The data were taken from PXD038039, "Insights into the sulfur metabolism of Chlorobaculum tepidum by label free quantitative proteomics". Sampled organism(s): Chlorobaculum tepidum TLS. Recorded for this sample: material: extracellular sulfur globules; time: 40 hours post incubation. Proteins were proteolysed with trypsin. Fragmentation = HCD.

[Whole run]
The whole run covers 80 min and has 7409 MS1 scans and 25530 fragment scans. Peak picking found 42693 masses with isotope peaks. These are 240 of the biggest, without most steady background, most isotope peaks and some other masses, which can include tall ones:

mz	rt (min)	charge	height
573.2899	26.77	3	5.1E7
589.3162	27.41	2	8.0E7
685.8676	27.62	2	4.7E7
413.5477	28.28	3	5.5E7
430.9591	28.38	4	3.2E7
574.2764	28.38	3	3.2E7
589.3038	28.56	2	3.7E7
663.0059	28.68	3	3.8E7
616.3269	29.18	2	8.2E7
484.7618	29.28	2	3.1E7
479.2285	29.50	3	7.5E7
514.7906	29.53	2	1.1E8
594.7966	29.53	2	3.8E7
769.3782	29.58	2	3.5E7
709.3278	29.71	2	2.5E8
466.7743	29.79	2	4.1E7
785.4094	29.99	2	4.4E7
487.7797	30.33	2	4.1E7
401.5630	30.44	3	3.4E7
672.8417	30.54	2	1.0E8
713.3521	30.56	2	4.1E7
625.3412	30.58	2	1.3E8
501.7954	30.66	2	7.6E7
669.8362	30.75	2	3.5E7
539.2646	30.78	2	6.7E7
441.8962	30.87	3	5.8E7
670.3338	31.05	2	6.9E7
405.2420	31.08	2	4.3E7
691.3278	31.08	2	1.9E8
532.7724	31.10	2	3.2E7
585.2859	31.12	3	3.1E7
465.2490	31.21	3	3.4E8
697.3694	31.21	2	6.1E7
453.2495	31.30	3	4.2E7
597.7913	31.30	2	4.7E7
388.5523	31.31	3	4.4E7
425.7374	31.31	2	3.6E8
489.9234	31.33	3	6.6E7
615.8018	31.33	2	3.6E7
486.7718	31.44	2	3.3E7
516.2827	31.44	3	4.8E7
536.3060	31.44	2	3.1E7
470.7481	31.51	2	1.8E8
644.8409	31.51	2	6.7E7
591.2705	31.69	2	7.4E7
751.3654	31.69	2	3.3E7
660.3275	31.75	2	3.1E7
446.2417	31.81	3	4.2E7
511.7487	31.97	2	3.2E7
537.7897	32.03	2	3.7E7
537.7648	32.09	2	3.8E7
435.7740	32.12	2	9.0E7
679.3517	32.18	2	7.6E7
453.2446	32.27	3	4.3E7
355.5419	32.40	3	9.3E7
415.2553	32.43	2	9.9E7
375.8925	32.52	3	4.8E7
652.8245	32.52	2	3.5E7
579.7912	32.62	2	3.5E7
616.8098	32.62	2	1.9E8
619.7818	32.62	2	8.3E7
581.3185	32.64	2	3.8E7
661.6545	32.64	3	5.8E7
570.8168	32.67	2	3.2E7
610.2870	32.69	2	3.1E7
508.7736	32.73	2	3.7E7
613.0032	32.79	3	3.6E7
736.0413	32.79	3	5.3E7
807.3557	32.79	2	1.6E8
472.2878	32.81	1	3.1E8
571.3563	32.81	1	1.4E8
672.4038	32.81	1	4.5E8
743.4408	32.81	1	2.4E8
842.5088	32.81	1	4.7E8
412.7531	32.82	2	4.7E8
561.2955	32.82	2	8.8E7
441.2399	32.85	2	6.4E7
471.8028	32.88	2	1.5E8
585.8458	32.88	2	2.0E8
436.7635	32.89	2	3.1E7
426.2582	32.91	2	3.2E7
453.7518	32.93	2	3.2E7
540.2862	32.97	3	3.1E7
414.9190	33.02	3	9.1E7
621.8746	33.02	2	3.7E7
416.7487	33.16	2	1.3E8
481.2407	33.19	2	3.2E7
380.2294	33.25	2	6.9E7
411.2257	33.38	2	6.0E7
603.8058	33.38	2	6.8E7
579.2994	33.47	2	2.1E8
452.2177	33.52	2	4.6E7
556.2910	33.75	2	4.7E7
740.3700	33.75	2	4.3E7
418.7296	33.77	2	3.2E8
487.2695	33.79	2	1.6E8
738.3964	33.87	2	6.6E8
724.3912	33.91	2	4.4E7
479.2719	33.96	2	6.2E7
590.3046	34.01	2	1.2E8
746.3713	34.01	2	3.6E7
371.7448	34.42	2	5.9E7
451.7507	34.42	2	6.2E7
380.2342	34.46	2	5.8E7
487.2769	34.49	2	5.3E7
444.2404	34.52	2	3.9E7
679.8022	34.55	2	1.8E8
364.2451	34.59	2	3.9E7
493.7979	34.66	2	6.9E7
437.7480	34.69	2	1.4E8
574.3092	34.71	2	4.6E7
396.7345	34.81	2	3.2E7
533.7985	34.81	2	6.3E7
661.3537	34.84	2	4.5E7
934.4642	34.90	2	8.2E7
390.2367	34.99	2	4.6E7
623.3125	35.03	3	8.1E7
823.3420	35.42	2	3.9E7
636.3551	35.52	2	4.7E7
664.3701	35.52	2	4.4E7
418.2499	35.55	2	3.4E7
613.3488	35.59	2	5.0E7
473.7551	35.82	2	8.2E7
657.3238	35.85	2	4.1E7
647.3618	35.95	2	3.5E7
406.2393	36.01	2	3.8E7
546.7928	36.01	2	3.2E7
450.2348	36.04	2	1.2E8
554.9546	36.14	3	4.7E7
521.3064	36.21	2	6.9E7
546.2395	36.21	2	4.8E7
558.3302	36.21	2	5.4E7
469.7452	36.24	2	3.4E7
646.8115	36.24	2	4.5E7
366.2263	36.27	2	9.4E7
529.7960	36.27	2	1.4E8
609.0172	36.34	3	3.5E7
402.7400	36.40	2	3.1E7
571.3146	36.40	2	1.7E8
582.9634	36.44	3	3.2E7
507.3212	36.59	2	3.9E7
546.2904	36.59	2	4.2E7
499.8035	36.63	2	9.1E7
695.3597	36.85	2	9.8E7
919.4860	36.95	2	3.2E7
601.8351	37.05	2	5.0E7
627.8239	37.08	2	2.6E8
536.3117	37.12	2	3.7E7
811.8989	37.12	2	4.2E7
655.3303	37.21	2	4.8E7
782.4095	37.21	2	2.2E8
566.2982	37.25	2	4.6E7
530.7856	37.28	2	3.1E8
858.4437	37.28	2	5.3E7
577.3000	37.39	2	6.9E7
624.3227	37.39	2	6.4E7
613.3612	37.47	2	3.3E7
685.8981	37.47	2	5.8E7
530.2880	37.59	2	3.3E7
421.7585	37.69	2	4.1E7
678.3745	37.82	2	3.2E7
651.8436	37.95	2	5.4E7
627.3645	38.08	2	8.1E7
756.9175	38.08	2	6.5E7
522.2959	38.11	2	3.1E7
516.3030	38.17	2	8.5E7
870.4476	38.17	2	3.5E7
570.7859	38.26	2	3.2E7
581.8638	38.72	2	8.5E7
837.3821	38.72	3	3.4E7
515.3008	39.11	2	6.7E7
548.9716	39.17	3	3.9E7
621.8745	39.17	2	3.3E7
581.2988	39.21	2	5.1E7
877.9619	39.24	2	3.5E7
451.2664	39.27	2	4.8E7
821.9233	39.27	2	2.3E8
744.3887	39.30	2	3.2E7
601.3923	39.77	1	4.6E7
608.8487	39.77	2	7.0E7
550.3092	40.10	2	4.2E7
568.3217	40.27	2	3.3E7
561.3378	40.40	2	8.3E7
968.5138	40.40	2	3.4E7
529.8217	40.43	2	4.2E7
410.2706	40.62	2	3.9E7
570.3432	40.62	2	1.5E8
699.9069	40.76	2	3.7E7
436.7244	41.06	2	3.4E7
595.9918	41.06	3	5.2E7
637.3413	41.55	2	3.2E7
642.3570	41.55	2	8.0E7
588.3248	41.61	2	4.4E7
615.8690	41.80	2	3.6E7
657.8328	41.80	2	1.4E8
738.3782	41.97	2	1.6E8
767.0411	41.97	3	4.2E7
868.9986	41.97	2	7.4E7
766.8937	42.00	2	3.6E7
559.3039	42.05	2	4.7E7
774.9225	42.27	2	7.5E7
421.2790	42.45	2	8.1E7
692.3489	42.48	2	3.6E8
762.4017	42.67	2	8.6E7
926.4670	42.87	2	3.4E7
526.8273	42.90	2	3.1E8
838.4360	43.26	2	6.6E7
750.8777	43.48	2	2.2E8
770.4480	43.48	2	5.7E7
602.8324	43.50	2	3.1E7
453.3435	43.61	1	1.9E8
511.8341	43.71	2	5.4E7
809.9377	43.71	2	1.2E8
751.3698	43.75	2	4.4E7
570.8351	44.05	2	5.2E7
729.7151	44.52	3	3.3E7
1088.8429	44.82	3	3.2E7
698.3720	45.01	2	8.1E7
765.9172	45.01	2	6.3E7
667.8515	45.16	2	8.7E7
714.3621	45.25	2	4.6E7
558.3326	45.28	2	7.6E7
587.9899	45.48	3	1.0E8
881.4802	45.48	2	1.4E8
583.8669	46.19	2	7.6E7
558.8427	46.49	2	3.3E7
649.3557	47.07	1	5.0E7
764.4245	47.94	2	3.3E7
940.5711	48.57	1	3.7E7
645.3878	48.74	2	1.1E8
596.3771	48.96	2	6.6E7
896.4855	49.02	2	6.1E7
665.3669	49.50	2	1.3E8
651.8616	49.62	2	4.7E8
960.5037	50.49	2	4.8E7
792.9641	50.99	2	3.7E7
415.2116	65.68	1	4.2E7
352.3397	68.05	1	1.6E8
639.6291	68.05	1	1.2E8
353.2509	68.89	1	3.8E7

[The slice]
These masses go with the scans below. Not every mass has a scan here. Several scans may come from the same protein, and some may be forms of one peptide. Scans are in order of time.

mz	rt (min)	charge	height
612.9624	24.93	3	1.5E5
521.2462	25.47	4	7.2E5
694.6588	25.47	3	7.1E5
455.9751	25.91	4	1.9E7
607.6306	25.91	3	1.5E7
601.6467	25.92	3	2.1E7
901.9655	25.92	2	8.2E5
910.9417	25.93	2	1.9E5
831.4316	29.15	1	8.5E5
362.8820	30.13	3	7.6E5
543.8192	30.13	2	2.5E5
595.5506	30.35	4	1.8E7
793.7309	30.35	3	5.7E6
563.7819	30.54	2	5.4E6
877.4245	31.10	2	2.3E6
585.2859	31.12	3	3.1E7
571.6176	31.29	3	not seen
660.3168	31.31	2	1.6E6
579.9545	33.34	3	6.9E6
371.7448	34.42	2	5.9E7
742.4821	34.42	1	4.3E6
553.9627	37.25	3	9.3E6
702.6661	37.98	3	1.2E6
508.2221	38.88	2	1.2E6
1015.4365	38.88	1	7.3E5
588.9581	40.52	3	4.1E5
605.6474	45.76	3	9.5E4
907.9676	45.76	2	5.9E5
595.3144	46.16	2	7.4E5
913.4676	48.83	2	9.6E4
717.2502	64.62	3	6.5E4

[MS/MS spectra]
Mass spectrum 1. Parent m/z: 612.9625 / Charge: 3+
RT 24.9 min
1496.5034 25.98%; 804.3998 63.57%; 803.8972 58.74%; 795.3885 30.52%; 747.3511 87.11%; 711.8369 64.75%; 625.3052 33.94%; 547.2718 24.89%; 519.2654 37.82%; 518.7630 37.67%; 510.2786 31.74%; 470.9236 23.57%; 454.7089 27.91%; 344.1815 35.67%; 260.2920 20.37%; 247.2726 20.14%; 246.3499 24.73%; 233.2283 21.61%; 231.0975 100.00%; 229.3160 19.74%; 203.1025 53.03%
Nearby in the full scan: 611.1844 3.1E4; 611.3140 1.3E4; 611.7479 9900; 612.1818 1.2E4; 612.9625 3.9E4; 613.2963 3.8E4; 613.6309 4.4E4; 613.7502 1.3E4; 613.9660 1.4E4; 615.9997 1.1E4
Assignments: no assignments
Match: unidentified

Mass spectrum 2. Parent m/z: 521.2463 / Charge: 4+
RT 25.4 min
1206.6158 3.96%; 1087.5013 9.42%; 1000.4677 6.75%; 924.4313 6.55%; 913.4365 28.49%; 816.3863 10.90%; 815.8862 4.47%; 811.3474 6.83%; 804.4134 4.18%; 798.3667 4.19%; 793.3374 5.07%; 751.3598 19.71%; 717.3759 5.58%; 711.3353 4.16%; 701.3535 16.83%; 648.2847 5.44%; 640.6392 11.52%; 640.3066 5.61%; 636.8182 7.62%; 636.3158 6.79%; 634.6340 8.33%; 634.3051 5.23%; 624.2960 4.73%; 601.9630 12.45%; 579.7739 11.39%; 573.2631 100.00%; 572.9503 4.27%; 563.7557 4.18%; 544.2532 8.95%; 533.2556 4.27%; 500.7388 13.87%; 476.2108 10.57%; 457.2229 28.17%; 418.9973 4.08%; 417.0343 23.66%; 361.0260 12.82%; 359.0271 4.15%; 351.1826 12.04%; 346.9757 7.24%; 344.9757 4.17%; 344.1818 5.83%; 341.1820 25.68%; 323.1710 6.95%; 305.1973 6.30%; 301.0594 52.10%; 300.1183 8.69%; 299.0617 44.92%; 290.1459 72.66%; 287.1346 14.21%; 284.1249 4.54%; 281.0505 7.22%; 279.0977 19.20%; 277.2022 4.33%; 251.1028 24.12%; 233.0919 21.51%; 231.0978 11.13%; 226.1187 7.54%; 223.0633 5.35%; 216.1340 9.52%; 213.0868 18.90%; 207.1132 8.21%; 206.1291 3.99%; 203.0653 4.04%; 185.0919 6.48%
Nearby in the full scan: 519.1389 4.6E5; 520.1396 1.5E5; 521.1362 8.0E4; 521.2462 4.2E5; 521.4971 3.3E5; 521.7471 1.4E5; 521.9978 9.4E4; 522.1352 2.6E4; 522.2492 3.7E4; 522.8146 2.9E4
Assignments:
- 185.0919: internal SP
- 203.0653: internal DS
- 213.0868: internal PD
- 216.1340: internal SK
- 231.0978: internal TE
- 251.1028: a2
- 279.0977: b2
- 284.1249: internal PAD
- 287.1346: y5^2
- 290.1459: y2
- 300.1183: internal SPD
- 341.1820: internal PDK
- 344.1818: internal TEL
- 351.1826: y6^2
- 457.2229: y8^2
- 476.2108: y4
- 500.7388: y9^2
- 544.2532: y10^2
- 572.9503: y16^3
- 573.2631: y5
- 579.7739: y11^2
- 601.9630: y17^3
- 624.2960: internal PDKPAD
- 636.3158: y12^2
- 636.8182: y12^2 M+1
- 640.3066: y18^3
- 640.6392: y18^3 M+1
- 701.3535: y6
- 751.3598: y14^2
- 793.3374: b7-H2O
- 798.3667: y7-H2O
- 811.3474: b7
- 816.3863: y7
- 913.4365: y8
- 924.4313: b8
- 1000.4677: y9
- 1087.5013: y10
Match: YDSSKTELASSPDKPADDR
Estimated confidence: almost certain, 99%
Not ruled out: none close
Protein: Porin domain-containing protein (CT0893, Q8KE01)

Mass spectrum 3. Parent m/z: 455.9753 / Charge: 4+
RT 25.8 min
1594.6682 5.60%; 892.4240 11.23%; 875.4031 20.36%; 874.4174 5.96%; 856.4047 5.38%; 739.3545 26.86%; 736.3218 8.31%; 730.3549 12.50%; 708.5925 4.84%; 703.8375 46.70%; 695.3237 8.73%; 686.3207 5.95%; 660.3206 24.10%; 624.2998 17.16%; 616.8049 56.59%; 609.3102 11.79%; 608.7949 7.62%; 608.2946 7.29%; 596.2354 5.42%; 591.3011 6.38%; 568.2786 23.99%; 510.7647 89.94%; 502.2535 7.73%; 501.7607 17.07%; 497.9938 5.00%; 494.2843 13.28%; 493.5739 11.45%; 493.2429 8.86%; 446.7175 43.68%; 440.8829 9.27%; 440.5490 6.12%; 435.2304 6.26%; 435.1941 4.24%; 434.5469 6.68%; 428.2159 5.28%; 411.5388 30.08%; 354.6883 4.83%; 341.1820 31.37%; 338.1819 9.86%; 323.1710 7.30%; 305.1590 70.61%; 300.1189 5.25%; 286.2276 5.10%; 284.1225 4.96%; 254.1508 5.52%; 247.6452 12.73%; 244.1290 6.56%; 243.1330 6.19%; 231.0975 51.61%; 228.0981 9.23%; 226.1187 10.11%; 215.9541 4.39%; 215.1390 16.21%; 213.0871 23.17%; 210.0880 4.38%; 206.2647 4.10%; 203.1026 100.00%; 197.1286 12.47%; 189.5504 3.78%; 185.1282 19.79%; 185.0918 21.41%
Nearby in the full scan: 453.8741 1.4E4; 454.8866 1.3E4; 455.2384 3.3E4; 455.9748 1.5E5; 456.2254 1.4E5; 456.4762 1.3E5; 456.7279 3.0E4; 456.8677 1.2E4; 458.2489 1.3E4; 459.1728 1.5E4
Assignments:
- 185.0918: internal SP
- 185.1282: internal LA
- 203.1026: a2
- 213.0871: b2-H2O
- 215.1390: internal EL-CO
- 231.0975: b2
- 243.1330: internal EL
- 244.1290: internal DK
- 247.6452: y3^2
- 284.1225: internal PAD
- 300.1189: internal SPD
- 305.1590: y4^2
- 338.1819: y2
- 341.1820: internal PDK
- 411.5388: y10^3
- 428.2159: internal SPDK
- 440.5490: y11^3
- 440.8829: y11^3 M+1
- 446.7175: y7^2
- 493.2429: y13^3
- 493.5739: y13^3 M+1
- 494.2843: y3
- 501.7607: y8-H2O^2
- 502.2535: b5
- 510.7647: y8^2
- 568.2786: y9^2
- 591.3011: y4-H2O
- 608.2946: y10-NH3^2
- 608.7949: y10-NH3^2 M+1
- 609.3102: y4
- 616.8049: y10^2
- 624.2998: internal PDKPAD
- 660.3206: y11^2
- 695.3237: y12-NH3^2
- 703.8375: y12^2
- 730.3549: y13-H2O^2
- 739.3545: y13^2
- 874.4174: y7-H2O
- 875.4031: y7-NH3
- 892.4240: y7
Match: TELASSPDKPADDRYR
Estimated confidence: almost certain, 99%
Not ruled out: none close
Protein: Porin domain-containing protein (CT0893, Q8KE01)

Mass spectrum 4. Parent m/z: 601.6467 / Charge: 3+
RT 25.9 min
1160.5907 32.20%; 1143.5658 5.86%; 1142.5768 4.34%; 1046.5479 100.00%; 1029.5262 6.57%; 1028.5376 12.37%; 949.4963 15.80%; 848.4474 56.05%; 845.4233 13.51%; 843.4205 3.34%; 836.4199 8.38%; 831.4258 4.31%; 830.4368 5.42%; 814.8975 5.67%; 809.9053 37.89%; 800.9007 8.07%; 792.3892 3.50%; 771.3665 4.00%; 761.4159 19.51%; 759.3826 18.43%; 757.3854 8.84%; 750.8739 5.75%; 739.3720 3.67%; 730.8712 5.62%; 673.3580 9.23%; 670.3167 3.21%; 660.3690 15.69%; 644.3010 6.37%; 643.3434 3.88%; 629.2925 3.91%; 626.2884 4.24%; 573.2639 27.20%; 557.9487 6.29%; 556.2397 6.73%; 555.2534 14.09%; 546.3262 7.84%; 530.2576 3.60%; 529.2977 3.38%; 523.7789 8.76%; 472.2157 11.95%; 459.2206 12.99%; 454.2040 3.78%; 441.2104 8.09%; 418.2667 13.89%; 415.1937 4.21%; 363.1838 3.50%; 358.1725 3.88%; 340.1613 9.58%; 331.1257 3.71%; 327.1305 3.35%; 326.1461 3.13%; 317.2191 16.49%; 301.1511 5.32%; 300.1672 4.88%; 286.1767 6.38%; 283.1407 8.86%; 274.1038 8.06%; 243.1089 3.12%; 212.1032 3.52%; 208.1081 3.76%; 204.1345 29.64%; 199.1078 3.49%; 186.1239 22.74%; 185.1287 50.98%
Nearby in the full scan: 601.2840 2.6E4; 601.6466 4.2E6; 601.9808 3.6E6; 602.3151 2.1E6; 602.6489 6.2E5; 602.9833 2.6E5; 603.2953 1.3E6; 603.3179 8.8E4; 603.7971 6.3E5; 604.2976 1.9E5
Assignments:
- 185.1287: b2
- 186.1239: y2-H2O
- 199.1078: internal PT
- 204.1345: y2
- 212.1032: internal NP
- 243.1089: internal NQ
- 274.1038: internal TGD
- 286.1767: b3
- 300.1672: internal GKN
- 301.1511: internal DGK
- 317.2191: y3
- 331.1257: internal TGDG
- 358.1725: internal GDGK
- 415.1937: internal DGKN
- 418.2667: y4
- 523.7789: y10^2
- 529.2977: y5-NH3
- 546.3262: y5
- 629.2925: internal PTSTNQ
- 643.3434: b7
- 660.3690: y6
- 673.3580: y13^2
- 730.8712: y14^2
- 739.3720: b8-H2O
- 750.8739: y15-NH3^2
- 757.3854: b8
- 759.3826: y15^2
- 761.4159: y7
- 800.9007: y16-H2O^2
- 809.9053: y16^2
- 830.4368: y8-H2O
- 831.4258: y8-NH3
- 836.4199: b9-H2O
- 845.4233: y17^2
- 848.4474: y8
- 949.4963: y9
- 1028.5376: y10-H2O
- 1029.5262: y10-NH3
- 1046.5479: y10
- 1142.5768: y11-H2O
- 1143.5658: b12
- 1160.5907: y11
Match: LATGDGKNPTSTNQTLGK
Estimated confidence: almost certain, 99%
Not ruled out: none close
Protein: Porin domain-containing protein (CT0893, Q8KE01)

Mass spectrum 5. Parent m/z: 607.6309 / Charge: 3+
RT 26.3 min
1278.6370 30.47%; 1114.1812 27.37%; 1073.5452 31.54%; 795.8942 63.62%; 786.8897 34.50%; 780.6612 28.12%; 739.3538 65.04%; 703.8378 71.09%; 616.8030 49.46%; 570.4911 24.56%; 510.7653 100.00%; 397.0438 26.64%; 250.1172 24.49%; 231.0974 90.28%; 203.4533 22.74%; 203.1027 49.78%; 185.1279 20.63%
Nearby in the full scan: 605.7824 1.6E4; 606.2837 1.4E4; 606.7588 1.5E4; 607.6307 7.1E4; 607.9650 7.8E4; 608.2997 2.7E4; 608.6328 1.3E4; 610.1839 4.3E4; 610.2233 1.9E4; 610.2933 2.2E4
Same neutral mass as scan 3, at another charge. The peaks in common include that scan's b2, y8^2, y10^2, y12^2 and y13^2.
Assignments:
- 185.1279: internal LA
- 203.1027: a2
- 231.0974: b2
- 510.7653: y8^2
- 616.8030: y10^2
- 703.8378: y12^2
- 739.3538: y13^2
- 786.8897: y14-H2O^2
- 795.8942: y14^2
Match: TELASSPDKPADDRYR
Estimated confidence: highly likely, 90%
Not ruled out: none close
Protein: Porin domain-containing protein (CT0893, Q8KE01)

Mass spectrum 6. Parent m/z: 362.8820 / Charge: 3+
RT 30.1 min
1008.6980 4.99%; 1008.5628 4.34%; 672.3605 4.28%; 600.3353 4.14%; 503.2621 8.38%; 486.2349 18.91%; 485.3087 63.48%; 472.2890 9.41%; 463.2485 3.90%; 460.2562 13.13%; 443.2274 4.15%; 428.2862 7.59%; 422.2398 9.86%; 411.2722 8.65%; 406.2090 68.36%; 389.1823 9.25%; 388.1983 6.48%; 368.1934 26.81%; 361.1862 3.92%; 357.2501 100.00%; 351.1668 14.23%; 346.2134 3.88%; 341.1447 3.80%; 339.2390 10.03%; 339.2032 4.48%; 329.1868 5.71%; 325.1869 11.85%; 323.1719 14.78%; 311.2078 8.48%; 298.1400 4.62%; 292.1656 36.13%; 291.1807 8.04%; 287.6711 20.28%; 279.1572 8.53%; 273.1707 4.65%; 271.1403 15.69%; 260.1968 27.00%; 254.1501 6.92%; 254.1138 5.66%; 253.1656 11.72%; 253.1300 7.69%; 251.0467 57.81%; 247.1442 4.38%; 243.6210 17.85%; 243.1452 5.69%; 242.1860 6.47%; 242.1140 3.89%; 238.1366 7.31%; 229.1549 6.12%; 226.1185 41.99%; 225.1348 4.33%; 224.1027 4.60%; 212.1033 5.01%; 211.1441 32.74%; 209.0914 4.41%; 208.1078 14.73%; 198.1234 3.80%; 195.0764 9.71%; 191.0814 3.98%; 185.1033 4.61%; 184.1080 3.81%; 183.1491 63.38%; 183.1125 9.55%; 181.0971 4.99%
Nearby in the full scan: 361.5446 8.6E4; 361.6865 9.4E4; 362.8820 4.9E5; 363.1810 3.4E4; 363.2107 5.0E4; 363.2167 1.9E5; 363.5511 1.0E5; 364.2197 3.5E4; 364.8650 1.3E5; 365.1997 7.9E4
Assignments:
- 226.1185: internal GAP
- 242.1860: y2-H2O
- 243.6210: b4-NH3^2
- 254.1501: internal PVG
- 260.1968: y2
- 292.1656: b2
- 325.1869: internal PVGA
- 339.2032: internal GAPL
- 339.2390: y3-H2O
- 357.2501: y3
- 368.1934: internal NPVG
- 388.1983: b3-H2O
- 389.1823: b3-NH3
- 406.2090: b3
- 422.2398: internal PVGAP
- 428.2862: y4
- 485.3087: y5
- 486.2349: b4-NH3
- 503.2621: b4
Match: YKNPVGAPLK
Estimated confidence: almost certain, 99%
Not ruled out: none close
Protein: START domain-containing protein (CT1170, Q8KD84)

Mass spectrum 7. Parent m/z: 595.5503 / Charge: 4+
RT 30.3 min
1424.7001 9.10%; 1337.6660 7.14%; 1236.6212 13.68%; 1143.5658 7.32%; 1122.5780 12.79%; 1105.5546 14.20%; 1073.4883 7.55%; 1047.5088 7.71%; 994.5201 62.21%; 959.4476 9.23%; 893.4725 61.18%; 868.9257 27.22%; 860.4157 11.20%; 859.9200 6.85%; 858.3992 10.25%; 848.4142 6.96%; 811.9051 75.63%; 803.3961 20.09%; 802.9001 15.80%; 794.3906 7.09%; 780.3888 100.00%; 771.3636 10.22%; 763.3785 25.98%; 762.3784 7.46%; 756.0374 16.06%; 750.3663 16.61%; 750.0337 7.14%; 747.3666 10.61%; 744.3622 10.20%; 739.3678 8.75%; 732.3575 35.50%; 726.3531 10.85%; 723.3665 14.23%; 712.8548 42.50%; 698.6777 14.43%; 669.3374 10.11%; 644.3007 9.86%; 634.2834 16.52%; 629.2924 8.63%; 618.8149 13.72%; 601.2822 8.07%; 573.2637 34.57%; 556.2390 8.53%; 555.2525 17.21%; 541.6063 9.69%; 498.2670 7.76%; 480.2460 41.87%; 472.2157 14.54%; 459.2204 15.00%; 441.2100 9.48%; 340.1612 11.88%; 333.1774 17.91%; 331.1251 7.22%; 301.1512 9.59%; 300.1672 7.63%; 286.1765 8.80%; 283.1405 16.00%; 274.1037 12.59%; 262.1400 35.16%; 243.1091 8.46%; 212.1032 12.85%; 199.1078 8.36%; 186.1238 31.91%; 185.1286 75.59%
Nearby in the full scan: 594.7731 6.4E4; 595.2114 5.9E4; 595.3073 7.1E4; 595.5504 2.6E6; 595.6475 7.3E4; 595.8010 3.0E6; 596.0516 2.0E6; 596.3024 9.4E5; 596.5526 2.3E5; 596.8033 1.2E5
Relative to scan 4, this peptide measures about 576.25 Da heavier. Recurring here: scan 4's b2, b3 and b12. Moved by the same mass: scan 4's y2 to 780.3888 (y7 here), y3 to 893.4725 (y8 here), y4 to 994.5201 (y9 here), y5 to 1122.5780 (y10 here), y6 to 1236.6212 (y11 here).
Assignments:
- 185.1286: b2
- 186.1238: internal GK
- 199.1078: internal PT
- 212.1032: internal NP
- 243.1091: internal NQ
- 262.1400: y2
- 274.1037: internal TGD
- 286.1765: b3
- 300.1672: internal GKN
- 301.1512: internal DGK
- 331.1251: internal TGDG
- 333.1774: y3
- 480.2460: y4
- 541.6063: y15^3
- 618.8149: y11^2
- 629.2924: internal PTSTNQ
- 669.3374: y12^2
- 698.6777: y20^3
- 712.8548: y13^2
- 723.3665: y6
- 732.3575: y21^3
- 739.3678: b8-H2O
- 756.0374: y22^3
- 762.3784: y7-H2O
- 763.3785: y14^2
- 780.3888: y7
- 802.9001: y15-H2O^2
- 803.3961: y15-NH3^2
- 811.9051: y15^2
- 859.9200: y16-H2O^2
- 860.4157: y16-NH3^2
- 868.9257: y16^2
- 893.4725: y8
- 994.5201: y9
- 1047.5088: y20^2
- 1105.5546: y10-NH3
- 1122.5780: y10
- 1143.5658: b12
- 1236.6212: y11
- 1337.6660: y12
- 1424.7001: y13
Match: LATGDGKNPTSTNQTLGKDFADK
Estimated confidence: almost certain, 99%
Not ruled out: none close
Protein: Porin domain-containing protein (CT0893, Q8KE01)

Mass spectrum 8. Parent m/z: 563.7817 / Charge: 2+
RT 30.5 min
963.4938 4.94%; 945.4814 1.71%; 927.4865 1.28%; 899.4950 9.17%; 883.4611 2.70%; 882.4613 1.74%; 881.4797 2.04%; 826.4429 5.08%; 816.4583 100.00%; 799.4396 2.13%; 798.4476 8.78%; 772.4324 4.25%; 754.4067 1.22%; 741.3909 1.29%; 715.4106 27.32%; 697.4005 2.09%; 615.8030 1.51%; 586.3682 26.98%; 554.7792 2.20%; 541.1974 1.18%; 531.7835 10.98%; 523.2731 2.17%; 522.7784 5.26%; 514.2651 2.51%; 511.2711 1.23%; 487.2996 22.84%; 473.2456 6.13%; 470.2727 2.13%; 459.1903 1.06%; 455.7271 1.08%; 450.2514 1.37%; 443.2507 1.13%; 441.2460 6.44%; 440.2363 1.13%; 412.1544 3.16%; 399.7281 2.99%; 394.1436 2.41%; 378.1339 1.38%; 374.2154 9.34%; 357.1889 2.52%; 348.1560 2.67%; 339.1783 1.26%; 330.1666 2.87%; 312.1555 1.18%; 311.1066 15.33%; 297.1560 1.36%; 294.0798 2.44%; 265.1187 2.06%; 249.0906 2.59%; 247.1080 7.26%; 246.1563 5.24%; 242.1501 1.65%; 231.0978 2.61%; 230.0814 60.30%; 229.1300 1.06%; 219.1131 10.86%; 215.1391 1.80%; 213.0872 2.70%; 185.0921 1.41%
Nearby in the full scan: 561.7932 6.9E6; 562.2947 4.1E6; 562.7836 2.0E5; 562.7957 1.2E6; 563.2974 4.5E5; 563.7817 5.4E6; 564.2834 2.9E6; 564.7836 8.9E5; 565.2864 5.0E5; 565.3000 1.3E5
Assignments:
- 213.0872: internal TE-H2O
- 229.1300: y2-NH3
- 231.0978: internal TE
- 242.1501: internal LQ
- 246.1563: y2
- 247.1080: b2-CH4SO
- 249.0906: internal M[+15.9949]T
- 311.1066: b2
- 312.1555: internal TEV-H2O
- 330.1666: internal TEV
- 348.1560: b3-CH4SO
- 357.1889: y3-NH3
- 374.2154: y3
- 378.1339: internal M[+15.9949]TE
- 394.1436: b3-H2O
- 399.7281: y7-H2O^2
- 412.1544: b3
- 443.2507: internal TEVL
- 470.2727: y4-NH3
- 473.2456: y8-H2O^2
- 487.2996: y4
- 531.7835: p-CH4SO^2
- 541.1974: b4
- 554.7792: p-H2O^2
- 586.3682: y5
- 697.4005: y6-H2O
- 715.4106: y6
- 798.4476: y7-H2O
- 799.4396: y7-NH3
- 816.4583: y7
- 899.4950: y8-CH4SO
- 945.4814: y8-H2O
- 963.4938: y8
Match: YM[+15.9949]TEVLQAR
Estimated confidence: almost certain, 99%
Not ruled out: none close
Protein: arsenite-transporting ATPase (CT2070, Q8KAT5)

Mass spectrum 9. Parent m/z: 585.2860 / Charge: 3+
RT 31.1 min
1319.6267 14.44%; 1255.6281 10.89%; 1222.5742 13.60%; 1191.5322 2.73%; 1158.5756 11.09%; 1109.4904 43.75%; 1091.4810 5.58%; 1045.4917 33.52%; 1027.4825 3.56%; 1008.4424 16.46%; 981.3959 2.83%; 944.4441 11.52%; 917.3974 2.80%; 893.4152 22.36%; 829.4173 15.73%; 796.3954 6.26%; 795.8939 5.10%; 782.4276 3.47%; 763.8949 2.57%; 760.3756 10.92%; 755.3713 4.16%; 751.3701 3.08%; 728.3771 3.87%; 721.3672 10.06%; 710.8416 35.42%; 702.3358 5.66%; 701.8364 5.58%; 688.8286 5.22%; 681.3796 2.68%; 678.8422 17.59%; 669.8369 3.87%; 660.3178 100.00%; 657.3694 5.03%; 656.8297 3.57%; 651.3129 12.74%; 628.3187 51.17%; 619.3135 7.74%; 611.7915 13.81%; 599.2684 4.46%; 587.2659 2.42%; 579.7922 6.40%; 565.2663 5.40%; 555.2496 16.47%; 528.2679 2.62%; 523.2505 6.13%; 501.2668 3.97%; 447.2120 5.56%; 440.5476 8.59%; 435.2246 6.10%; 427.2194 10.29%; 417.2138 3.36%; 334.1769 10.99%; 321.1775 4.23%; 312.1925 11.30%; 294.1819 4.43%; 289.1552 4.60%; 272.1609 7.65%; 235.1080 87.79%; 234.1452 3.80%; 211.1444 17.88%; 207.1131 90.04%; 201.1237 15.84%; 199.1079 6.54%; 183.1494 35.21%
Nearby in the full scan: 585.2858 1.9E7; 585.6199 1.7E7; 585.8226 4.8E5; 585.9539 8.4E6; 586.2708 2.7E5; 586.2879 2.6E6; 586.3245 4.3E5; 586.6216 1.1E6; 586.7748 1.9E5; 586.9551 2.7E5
Assignments:
- 183.1494: internal PL-CO
- 199.1079: internal TP
- 201.1237: internal VT
- 207.1131: a2
- 211.1444: internal PL
- 234.1452: y2
- 235.1080: b2
- 272.1609: internal AVT
- 294.1819: internal TPL-H2O
- 312.1925: internal TPL
- 321.1775: y3
- 334.1769: b3
- 417.2138: b4-H2O
- 427.2194: internal PLTD
- 435.2246: b4
- 447.2120: y8^2
- 501.2668: y5-CH4SO
- 523.2505: y10-CH4SO^2
- 555.2496: y10^2
- 565.2663: y5
- 579.7922: y11-CH4SO^2
- 599.2684: internal PLTDGD
- 611.7915: y11^2
- 628.3187: y12-CH4SO^2
- 651.3129: y12-H2O^2
- 657.3694: y6-CH4SO
- 660.3178: y12^2
- 678.8422: y13-CH4SO^2
- 701.8364: y13-H2O^2
- 702.3358: y13-H2O^2 M+1
- 710.8416: y13^2
- 721.3672: y6
- 728.3771: y14-CH4SO^2
- 751.3701: y14-H2O^2
- 760.3756: y14^2
- 763.8949: y15-CH4SO^2
- 795.8939: y15^2
- 796.3954: y15^2 M+1
- 829.4173: y8-CH4SO
- 893.4152: y8
- 944.4441: y9-CH4SO
- 1008.4424: y9
- 1045.4917: y10-CH4SO
- 1091.4810: y10-H2O
- 1109.4904: y10
- 1158.5756: y11-CH4SO
- 1222.5742: y11
- 1255.6281: y12-CH4SO
- 1319.6267: y12
Match: YAVTPLTDGDRPM[+15.9949]SSK
Estimated confidence: almost certain, 99%
Not ruled out: none close
Protein: Porin domain-containing protein (CT0893, Q8KE01)

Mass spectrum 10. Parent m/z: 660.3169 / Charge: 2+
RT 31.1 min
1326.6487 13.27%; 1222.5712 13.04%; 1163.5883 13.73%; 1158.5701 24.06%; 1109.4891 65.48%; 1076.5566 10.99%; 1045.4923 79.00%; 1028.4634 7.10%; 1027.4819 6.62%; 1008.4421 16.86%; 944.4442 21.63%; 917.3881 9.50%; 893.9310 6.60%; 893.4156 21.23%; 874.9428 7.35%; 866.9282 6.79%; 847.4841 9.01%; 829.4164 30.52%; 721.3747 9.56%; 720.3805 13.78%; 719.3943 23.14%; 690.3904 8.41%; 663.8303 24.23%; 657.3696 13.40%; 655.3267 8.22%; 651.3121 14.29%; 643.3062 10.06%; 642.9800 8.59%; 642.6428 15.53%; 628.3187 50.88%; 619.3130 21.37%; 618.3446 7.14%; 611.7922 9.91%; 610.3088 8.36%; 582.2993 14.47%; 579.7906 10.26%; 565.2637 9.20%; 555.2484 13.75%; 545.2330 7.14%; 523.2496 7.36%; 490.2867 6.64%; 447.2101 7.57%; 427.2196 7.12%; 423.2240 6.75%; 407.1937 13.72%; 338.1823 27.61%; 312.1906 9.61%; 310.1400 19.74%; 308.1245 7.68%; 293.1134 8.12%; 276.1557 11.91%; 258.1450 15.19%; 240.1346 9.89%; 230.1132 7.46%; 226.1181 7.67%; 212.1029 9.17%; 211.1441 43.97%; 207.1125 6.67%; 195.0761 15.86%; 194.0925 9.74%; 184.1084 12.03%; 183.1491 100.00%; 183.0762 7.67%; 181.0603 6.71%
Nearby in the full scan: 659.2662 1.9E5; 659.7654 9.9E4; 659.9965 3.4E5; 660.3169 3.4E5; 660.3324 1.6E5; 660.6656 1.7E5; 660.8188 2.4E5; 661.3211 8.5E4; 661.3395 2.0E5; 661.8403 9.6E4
Against scan 9, this peptide measures about 434.22 Da lighter. The peaks in common include scan 9's y6, y8, y8^2, y9, y10, y10^2, y11 and y11^2.
Assignments:
- 183.1491: a2
- 211.1441: b2
- 312.1906: b3
- 427.2196: b4
- 447.2101: y8^2
- 523.2496: y10-CH4SO^2
- 555.2484: y10^2
- 565.2637: y5
- 579.7906: y11-CH4SO^2
- 611.7922: y11^2
- 628.3187: p-CH4SO^2
- 651.3121: p-H2O^2
- 657.3696: y6-CH4SO
- 721.3747: y6
- 829.4164: y8-CH4SO
- 893.4156: y8
- 944.4442: y9-CH4SO
- 1008.4421: y9
- 1045.4923: y10-CH4SO
- 1109.4891: y10
- 1158.5701: y11-CH4SO
- 1222.5712: y11
Match: PLTDGDRPM[+15.9949]SSK
Estimated confidence: highly likely, 90%
Not ruled out: PLTDGDRP[+15.9949]MSSK - less likely, 10%
Protein: Porin domain-containing protein (CT0893, Q8KE01)

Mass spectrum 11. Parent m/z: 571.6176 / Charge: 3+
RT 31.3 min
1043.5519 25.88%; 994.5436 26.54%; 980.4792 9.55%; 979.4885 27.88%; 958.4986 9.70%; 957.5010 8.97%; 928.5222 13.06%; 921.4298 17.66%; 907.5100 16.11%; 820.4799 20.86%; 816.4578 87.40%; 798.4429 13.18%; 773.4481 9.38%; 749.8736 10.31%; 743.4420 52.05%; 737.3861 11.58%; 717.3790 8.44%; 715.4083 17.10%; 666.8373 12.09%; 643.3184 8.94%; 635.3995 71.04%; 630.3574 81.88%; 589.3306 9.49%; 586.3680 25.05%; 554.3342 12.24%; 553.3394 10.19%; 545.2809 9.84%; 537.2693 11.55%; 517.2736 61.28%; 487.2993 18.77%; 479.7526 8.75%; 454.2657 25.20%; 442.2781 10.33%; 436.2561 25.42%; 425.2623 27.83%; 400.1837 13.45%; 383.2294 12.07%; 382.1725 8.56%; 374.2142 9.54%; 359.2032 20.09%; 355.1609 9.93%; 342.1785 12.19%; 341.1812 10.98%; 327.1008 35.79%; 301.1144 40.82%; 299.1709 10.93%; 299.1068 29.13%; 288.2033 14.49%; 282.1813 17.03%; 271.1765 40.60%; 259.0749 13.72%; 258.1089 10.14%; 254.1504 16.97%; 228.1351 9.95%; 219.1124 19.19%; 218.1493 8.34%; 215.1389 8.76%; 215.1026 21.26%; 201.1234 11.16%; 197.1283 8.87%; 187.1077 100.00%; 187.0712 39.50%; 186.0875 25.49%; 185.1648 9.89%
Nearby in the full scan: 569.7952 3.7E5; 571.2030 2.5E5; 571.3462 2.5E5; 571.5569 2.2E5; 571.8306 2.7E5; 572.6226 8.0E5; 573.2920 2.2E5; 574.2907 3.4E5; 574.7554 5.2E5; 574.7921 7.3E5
Assignments:
- 186.0875: b3
- 228.1351: internal GGI
- 271.1765: y2-NH3
- 288.2033: y2
- 299.1709: b4
- 425.2623: y3
- 635.3995: y5
- 643.3184: y12^2
- 820.4799: y7
- 907.5100: y8
- 994.5436: y9
Match: AGGIEGSM[+15.9949]SSGQPIHIR
Estimated confidence: almost certain, 99%
Not ruled out: none close
Protein: Chorismate synthase (aroC, Q8KCI9)

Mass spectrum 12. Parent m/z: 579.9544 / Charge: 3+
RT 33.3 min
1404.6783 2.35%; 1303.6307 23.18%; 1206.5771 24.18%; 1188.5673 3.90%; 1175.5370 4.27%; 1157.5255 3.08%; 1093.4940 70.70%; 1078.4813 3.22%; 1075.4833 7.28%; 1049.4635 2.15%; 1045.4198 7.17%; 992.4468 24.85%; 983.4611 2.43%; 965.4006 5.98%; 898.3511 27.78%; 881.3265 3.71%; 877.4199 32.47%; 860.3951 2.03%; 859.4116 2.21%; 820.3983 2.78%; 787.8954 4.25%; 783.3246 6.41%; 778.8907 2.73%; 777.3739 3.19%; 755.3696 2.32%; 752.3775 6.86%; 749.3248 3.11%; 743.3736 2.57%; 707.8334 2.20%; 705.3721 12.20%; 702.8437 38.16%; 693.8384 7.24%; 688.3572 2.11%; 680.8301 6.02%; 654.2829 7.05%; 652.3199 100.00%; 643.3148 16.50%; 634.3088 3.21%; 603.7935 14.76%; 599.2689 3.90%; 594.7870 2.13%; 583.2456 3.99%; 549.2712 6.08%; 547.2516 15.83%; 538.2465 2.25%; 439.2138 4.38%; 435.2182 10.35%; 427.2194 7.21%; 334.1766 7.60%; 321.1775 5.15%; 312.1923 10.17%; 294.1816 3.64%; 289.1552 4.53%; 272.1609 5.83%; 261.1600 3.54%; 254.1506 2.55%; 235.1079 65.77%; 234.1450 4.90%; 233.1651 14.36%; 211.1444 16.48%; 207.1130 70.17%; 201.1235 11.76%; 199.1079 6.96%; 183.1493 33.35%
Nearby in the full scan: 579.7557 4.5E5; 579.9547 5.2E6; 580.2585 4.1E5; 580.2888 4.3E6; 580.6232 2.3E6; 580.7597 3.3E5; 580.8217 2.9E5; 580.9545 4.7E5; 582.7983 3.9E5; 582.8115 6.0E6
Relative to scan 9, this peptide measures about 15.99 Da lighter. Shared peaks include scan 9's b2, b3, y2 and y3. Moved by the same mass, divided by the ion's charge: scan 9's y5 to 549.2712, y6 to 705.3721, y8 to 877.4199, y8^2 to 439.2138, y9 to 992.4468.
Assignments:
- 183.1493: internal PL-CO
- 199.1079: internal TP
- 201.1235: internal VT
- 207.1130: a2
- 211.1444: internal PL
- 234.1450: y2
- 235.1079: b2
- 254.1506: internal AVT-H2O
- 272.1609: internal AVT
- 294.1816: internal TPL-H2O
- 312.1923: internal TPL
- 321.1775: y3
- 334.1766: b3
- 427.2194: internal PLTD
- 439.2138: y8^2
- 538.2465: y10-H2O^2
- 547.2516: y10^2
- 549.2712: y5
- 594.7870: y11-H2O^2
- 599.2689: internal PLTDGD
- 603.7935: y11^2
- 643.3148: y12-H2O^2
- 652.3199: y12^2
- 693.8384: y13-H2O^2
- 702.8437: y13^2
- 705.3721: y6
- 743.3736: y14-H2O^2
- 752.3775: y14^2
- 778.8907: y15-H2O^2
- 787.8954: y15^2
- 820.3983: y7
- 859.4116: y8-H2O
- 860.3951: y8-NH3
- 877.4199: y8
- 992.4468: y9
- 1075.4833: y10-H2O
- 1093.4940: y10
- 1188.5673: y11-H2O
- 1206.5771: y11
- 1303.6307: y12
- 1404.6783: y13
Match: YAVTPLTDGDRPMSSK
Estimated confidence: almost certain, 99%
Not ruled out: none close
Protein: Porin domain-containing protein (CT0893, Q8KE01)

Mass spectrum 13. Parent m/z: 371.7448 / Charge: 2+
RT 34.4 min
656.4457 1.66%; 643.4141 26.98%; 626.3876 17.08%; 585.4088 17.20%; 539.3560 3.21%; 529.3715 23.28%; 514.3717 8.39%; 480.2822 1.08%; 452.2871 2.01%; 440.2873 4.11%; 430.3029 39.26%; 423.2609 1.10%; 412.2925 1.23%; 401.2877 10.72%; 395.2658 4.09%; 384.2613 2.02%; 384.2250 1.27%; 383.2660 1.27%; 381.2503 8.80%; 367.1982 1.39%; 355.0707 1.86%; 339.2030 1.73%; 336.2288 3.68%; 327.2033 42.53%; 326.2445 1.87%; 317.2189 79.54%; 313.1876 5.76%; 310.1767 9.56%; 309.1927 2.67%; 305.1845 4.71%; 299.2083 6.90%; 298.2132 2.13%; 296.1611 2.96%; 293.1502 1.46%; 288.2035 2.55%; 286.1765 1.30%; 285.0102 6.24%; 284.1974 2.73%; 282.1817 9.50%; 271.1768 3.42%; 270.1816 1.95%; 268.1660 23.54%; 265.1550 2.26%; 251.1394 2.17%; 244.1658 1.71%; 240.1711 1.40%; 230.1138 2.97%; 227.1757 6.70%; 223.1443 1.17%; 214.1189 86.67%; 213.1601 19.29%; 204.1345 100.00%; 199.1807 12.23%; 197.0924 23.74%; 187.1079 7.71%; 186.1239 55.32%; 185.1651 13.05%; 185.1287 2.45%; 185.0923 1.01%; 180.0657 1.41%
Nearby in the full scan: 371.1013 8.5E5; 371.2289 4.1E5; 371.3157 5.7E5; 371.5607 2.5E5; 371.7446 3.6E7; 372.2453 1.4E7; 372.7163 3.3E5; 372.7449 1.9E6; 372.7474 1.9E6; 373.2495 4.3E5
Assignments:
- 185.1651: internal VL-CO
- 186.1239: a2
- 187.1079: y2-NH3
- 197.0924: b2-NH3
- 199.1807: internal LL-CO
- 204.1345: y2
- 213.1601: internal VL
- 214.1189: b2
- 227.1757: internal LL
- 284.1974: internal LLG
- 296.1611: b3-NH3
- 299.2083: y3-H2O
- 313.1876: b3
- 317.2189: y3
- 326.2445: internal VLL
- 327.2033: internal NVL
- 383.2660: internal VLLG
- 412.2925: y4-H2O
- 430.3029: y4
- 440.2873: internal NVLL
- 529.3715: y5
- 539.3560: b5
- 626.3876: y6-NH3
- 643.4141: y6
Match: VNVLLGK
Estimated confidence: almost certain, 99%
Not ruled out: none close
Protein: Porin domain-containing protein (CT0893, Q8KE01)

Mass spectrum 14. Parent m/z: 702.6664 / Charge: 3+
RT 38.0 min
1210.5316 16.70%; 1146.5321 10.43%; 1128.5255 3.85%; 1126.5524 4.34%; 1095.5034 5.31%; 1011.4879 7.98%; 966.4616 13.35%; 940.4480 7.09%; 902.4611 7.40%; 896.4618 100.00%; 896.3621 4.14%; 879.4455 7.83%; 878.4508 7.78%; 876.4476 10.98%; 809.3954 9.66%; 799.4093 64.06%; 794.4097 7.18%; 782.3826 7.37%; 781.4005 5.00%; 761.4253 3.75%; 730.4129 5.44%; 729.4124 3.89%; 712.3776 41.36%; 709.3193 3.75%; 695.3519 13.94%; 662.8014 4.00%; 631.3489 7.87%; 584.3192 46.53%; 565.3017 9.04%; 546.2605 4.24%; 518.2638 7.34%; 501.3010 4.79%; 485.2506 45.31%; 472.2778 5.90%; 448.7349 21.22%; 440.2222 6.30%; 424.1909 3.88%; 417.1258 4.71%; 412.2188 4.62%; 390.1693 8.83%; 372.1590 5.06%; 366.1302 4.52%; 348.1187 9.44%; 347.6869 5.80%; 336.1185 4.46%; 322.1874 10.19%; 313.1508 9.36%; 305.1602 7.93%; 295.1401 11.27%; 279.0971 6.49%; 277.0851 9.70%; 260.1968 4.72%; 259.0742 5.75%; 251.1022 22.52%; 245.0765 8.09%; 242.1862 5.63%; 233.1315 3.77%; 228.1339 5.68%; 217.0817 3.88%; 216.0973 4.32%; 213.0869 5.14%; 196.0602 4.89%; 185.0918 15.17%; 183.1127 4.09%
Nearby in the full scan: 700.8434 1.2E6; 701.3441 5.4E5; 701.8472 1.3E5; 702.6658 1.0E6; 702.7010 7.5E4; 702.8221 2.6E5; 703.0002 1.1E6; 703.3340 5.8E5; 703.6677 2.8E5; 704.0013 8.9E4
Assignments:
- 185.0918: internal PS
- 213.0869: internal DP
- 216.0973: internal SQ
- 217.0817: internal DE-CO
- 228.1339: internal QV
- 242.1862: b2
- 245.0765: internal DE
- 259.0742: internal EM[+15.9949]-H2O
- 277.0851: internal EM[+15.9949]
- 295.1401: internal PSQ-H2O
- 305.1602: y2-NH3
- 313.1508: internal PSQ
- 322.1874: y2
- 336.1185: internal YGD
- 372.1590: internal EM[+15.9949]L-H2O
- 390.1693: internal EM[+15.9949]L
- 412.2188: internal PSQV
- 417.1258: internal GDED
- 424.1909: internal M[+15.9949]LY
- 440.2222: y7-NH3^2
- 448.7349: y7^2
- 485.2506: y3
- 518.2638: b4
- 584.3192: y4
- 631.3489: b5
- 695.3519: y5-NH3
- 712.3776: y5
- 730.4129: b6-CH4SO
- 781.4005: y6-H2O
- 782.3826: y6-NH3
- 794.4097: b6
- 799.4093: y6
- 878.4508: y7-H2O
- 896.4618: y7
- 902.4611: b8-CH4SO
- 966.4616: b8
- 1011.4879: y8
- 1095.5034: b9
- 1146.5321: b10-CH4SO
- 1210.5316: b10
Match: LKEM[+15.9949]LYGDEDPSQVYFR
Estimated confidence: almost certain, 99%
Not ruled out: none close
Protein: arsenite-transporting ATPase (CT2070, Q8KAT5)
Looks chimeric with: DYSVDM[+15.9949]ISAM[+15.9949]IK (2+, m/z 702.82): y2 260.1968, b2 279.0971, b3 366.1302, y5 565.3017, y8 940.4480, y10 1126.5524

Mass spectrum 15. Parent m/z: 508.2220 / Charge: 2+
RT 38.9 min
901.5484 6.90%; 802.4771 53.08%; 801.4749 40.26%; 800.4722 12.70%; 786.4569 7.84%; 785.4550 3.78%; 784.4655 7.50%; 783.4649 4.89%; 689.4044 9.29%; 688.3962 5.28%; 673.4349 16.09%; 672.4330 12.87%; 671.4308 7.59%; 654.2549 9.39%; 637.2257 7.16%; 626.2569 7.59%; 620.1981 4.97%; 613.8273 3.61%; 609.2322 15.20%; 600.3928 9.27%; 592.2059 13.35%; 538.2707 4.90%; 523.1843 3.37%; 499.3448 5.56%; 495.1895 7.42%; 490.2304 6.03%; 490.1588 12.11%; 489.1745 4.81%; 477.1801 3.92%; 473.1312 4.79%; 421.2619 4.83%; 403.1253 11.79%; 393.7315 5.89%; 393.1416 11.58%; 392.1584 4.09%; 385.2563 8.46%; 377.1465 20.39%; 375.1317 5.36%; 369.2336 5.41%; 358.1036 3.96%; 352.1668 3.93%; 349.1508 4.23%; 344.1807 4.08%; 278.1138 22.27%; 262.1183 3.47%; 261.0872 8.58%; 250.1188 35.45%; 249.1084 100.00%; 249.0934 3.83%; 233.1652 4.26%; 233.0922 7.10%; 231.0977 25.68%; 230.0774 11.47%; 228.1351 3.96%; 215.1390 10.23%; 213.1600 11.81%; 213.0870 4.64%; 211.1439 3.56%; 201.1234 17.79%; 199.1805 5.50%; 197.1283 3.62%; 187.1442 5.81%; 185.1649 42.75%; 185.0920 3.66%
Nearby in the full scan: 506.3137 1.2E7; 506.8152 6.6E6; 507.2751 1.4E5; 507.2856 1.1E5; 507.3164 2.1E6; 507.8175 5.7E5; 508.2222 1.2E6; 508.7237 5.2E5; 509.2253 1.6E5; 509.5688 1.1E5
Assignments:
- 231.0977: y2-H2O
- 249.1084: y2
- 250.1188: a2
- 261.0872: b2-NH3
- 278.1138: b2
- 344.1807: y3-H2O
- 375.1317: b3-NH3
- 377.1465: internal NDF
- 392.1584: b3
- 393.1416: internal YND
- 489.1745: b4-H2O
- 490.1588: b4-NH3
- 490.2304: internal NDFI
- 626.2569: a5
- 637.2257: b5-NH3
- 654.2549: b5
Match: NYNDFITE
Estimated confidence: highly likely, 95%
Not ruled out: none close
Protein: START domain-containing protein (CT1170, Q8KD84)

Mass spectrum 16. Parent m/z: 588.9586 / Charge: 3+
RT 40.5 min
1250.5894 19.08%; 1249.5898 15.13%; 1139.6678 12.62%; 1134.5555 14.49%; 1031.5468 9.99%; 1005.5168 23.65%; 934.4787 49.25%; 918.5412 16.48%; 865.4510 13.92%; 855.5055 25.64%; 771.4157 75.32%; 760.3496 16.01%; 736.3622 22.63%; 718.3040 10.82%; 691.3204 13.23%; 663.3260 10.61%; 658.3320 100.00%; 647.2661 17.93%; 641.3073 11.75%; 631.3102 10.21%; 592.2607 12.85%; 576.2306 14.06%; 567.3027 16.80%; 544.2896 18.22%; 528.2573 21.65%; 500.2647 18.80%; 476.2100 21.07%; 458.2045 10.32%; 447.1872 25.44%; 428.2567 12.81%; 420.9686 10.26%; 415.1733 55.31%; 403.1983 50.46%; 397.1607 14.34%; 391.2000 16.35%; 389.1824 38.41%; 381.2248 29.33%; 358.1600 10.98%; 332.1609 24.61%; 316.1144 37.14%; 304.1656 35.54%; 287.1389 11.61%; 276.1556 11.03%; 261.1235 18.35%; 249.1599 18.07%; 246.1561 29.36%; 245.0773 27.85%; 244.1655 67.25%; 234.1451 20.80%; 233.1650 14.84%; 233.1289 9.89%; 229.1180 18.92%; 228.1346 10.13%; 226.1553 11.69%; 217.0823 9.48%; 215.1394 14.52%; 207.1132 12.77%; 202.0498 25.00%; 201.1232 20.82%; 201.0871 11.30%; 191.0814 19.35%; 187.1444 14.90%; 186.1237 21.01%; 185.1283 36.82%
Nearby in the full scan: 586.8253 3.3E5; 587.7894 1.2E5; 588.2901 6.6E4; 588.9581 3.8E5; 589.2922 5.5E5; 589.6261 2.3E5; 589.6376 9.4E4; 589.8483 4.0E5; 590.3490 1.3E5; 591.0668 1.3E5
Assignments:
- 185.1283: b2
- 226.1553: y2-H2O
- 244.1655: y2
- 316.1144: internal DEA
- 358.1600: internal LDE
- 381.2248: y3
- 391.2000: internal YIN
- 403.1983: b3
- 415.1733: internal NYH
- 447.1872: internal W[+31.9898]LD
- 528.2573: internal INYH
- 544.2896: y4
- 576.2306: internal W[+31.9898]LDE
- 631.3102: b5
- 641.3073: y5-NH3
- 658.3320: y5
- 760.3496: b6
- 771.4157: y6
- 934.4787: y7
- 1005.5168: y8
- 1134.5555: y9
- 1249.5898: y10
- 1250.5894: y10 M+1
Match: AIW[+31.9898]LDEAYINYHPK
Estimated confidence: highly likely, 90%
Not ruled out: none close
Protein: Porin domain-containing protein (CT0893, Q8KE01)

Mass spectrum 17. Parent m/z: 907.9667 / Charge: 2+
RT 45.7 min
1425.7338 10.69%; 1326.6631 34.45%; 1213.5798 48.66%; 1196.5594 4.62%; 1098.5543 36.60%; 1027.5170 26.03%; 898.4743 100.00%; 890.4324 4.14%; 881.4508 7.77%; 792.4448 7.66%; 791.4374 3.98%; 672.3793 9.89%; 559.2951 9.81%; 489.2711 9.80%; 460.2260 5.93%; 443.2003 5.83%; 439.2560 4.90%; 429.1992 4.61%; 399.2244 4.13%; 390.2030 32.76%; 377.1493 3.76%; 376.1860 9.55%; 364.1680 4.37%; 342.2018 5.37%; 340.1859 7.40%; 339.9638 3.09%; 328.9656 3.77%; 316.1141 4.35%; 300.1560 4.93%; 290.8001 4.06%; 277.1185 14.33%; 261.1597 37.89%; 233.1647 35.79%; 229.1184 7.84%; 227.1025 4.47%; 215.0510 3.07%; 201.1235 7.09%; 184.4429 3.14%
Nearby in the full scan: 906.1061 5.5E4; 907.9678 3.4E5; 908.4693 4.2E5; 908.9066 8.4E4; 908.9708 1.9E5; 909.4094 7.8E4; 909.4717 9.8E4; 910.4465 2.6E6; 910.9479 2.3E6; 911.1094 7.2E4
Assignments:
- 201.1235: internal EV-CO
- 227.1025: internal EP
- 229.1184: internal EV
- 233.1647: a2
- 261.1597: b2
- 277.1185: internal FE
- 300.1560: internal LDA
- 316.1141: internal DAE
- 340.1859: internal PEI
- 342.2018: internal EVL
- 376.1860: internal FEV
- 390.2030: b3
- 399.2244: internal VLDA
- 429.1992: internal LDAE
- 439.2560: internal PEIV
- 443.2003: y4-NH3
- 460.2260: y4
- 489.2711: b4
- 559.2951: y5
- 672.3793: y6
- 881.4508: y8-NH3
- 898.4743: y8
- 1027.5170: y9
- 1098.5543: y10
- 1196.5594: y11-NH3
- 1213.5798: y11
- 1326.6631: y12
- 1425.7338: y13
Match: LFEVLDAEPEIVNGNR
Estimated confidence: almost certain, 99%
Not ruled out: none close
Protein: ABC transporter, ATP-binding protein (CT0215, Q8KFV5)

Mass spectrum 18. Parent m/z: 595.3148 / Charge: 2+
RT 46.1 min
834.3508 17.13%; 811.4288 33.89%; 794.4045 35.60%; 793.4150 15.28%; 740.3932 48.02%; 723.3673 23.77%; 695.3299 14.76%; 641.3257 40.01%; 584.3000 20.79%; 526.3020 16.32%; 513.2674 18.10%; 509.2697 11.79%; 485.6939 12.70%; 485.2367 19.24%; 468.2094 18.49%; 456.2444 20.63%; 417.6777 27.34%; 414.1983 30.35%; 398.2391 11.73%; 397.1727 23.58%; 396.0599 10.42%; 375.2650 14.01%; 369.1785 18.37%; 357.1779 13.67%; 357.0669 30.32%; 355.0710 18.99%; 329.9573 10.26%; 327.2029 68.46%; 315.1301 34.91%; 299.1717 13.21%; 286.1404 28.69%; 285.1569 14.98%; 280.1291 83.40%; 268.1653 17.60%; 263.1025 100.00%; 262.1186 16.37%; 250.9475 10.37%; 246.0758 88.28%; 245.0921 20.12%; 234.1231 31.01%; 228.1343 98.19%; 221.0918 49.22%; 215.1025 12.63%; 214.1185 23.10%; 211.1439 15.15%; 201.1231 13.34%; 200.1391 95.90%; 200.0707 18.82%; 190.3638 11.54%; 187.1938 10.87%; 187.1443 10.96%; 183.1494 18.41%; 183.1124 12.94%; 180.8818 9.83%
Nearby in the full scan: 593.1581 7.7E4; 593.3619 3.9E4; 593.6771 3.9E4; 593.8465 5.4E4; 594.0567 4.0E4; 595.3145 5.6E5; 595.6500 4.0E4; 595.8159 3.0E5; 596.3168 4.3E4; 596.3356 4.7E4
Assignments:
- 200.1391: a2
- 214.1185: internal VN
- 215.1025: internal DV
- 228.1343: b2
- 262.1186: y2-H2O
- 263.1025: y2-NH3
- 280.1291: y2
- 285.1569: internal AVN
- 286.1404: internal ADV
- 299.1717: internal VQA
- 315.1301: internal QAD
- 327.2029: b3
- 357.1779: internal ADVA
- 414.1983: internal VQAD
- 509.2697: b5-NH3
- 526.3020: b5
- 641.3257: b6
- 723.3673: b7-NH3
- 740.3932: b7
- 793.4150: b8-H2O
- 794.4045: b8-NH3
- 811.4288: b8
Match: NLVQADVAVNF
Estimated confidence: almost certain, 99%
Not ruled out: none close
Protein: Porin domain-containing protein (CT0893, Q8KE01)

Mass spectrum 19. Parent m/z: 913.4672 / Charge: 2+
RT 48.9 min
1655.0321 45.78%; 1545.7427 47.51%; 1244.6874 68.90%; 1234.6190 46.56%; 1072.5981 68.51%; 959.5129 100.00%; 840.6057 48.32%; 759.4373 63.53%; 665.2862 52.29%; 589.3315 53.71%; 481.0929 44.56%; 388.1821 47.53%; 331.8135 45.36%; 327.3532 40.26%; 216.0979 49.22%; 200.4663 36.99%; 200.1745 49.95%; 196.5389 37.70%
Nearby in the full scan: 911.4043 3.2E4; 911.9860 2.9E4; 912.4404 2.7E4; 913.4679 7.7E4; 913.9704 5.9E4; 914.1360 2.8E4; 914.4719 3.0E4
Assignments:
- 216.0979: internal NT
- 589.3315: y5
- 665.2862: b7-H2O
- 759.4373: y7
- 959.5129: y9
- 1072.5981: y10
- 1244.6874: y12
Match: [-17.0265]-QLGDANTAIEAGLVSVER
Estimated confidence: highly likely, 90%
Not ruled out: none close
Protein: ABC transporter, ATP-binding protein (CT0215, Q8KFV5)

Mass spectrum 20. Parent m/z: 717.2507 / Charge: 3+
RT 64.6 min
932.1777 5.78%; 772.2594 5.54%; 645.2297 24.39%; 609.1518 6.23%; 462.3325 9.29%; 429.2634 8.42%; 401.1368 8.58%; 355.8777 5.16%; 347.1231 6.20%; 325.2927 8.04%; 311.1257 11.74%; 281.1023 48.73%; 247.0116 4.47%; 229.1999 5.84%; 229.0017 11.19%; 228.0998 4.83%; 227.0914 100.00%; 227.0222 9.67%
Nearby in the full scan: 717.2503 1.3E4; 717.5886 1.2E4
Assignments: no assignments
Match: no confident match

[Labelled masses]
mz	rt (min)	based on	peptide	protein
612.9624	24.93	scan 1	unknown	-
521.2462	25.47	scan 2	YDSSKTELASSPDKPADDR	Porin domain-containing protein (Q8KE01)
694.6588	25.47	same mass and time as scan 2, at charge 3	YDSSKTELASSPDKPADDR	Porin domain-containing protein (Q8KE01)
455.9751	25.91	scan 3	TELASSPDKPADDRYR	Porin domain-containing protein (Q8KE01)
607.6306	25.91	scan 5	TELASSPDKPADDRYR	Porin domain-containing protein (Q8KE01)
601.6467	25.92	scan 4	LATGDGKNPTSTNQTLGK	Porin domain-containing protein (Q8KE01)
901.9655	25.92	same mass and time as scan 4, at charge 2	LATGDGKNPTSTNQTLGK	Porin domain-containing protein (Q8KE01)
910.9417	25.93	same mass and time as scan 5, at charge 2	TELASSPDKPADDRYR	Porin domain-containing protein (Q8KE01)
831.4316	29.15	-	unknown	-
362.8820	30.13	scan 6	YKNPVGAPLK	START domain-containing protein (Q8KD84)
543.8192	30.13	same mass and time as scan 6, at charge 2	YKNPVGAPLK	START domain-containing protein (Q8KD84)
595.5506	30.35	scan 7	LATGDGKNPTSTNQTLGKDFADK	Porin domain-containing protein (Q8KE01)
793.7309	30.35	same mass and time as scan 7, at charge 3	LATGDGKNPTSTNQTLGKDFADK	Porin domain-containing protein (Q8KE01)
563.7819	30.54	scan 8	YM[+15.9949]TEVLQAR	arsenite-transporting ATPase (Q8KAT5)
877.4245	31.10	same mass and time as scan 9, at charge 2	YAVTPLTDGDRPM[+15.9949]SSK	Porin domain-containing protein (Q8KE01)
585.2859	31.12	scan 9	YAVTPLTDGDRPM[+15.9949]SSK	Porin domain-containing protein (Q8KE01)
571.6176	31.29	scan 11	AGGIEGSM[+15.9949]SSGQPIHIR	aroC
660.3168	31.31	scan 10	PLTDGDRPM[+15.9949]SSK (site uncertain)	Porin domain-containing protein (Q8KE01)
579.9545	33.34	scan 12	YAVTPLTDGDRPMSSK	Porin domain-containing protein (Q8KE01)
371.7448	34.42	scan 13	VNVLLGK	Porin domain-containing protein (Q8KE01)
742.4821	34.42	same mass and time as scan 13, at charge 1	VNVLLGK	Porin domain-containing protein (Q8KE01)
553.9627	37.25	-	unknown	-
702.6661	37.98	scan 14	LKEM[+15.9949]LYGDEDPSQVYFR	arsenite-transporting ATPase (Q8KAT5)
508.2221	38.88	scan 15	NYNDFITE	START domain-containing protein (Q8KD84)
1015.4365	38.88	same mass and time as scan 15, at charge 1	NYNDFITE	START domain-containing protein (Q8KD84)
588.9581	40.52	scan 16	AIW[+31.9898]LDEAYINYHPK	Porin domain-containing protein (Q8KE01)
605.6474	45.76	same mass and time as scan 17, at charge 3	LFEVLDAEPEIVNGNR	ABC transporter, ATP-binding protein (Q8KFV5)
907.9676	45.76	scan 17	LFEVLDAEPEIVNGNR	ABC transporter, ATP-binding protein (Q8KFV5)
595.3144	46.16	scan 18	NLVQADVAVNF	Porin domain-containing protein (Q8KE01)
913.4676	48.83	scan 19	[-17.0265]-QLGDANTAIEAGLVSVER	ABC transporter, ATP-binding protein (Q8KFV5)
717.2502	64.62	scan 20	unknown	-

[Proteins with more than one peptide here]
- Scans 2, 3, 4, 5, 7, 9, 10, 12, 13, 16 and 18: 9 peptides of Porin domain-containing protein (CT0893, Q8KE01). These scans cover residues 57-77, 98-134, 140-146, 318-333 and 378-388 of its 388 residues.
- Scans 6 and 15: 2 peptides of START domain-containing protein (CT1170, Q8KD84). These scans cover residues 194-203 and 212-219 of its 219 residues.
- Scans 8 and 14: 2 peptides of arsenite-transporting ATPase (CT2070, Q8KAT5). These scans cover residues 83-91 and 301-317 of its 394 residues.
- Scans 17 and 19: 2 peptides of ABC transporter, ATP-binding protein (CT0215, Q8KFV5). These scans cover residues 326-359 of its 620 residues.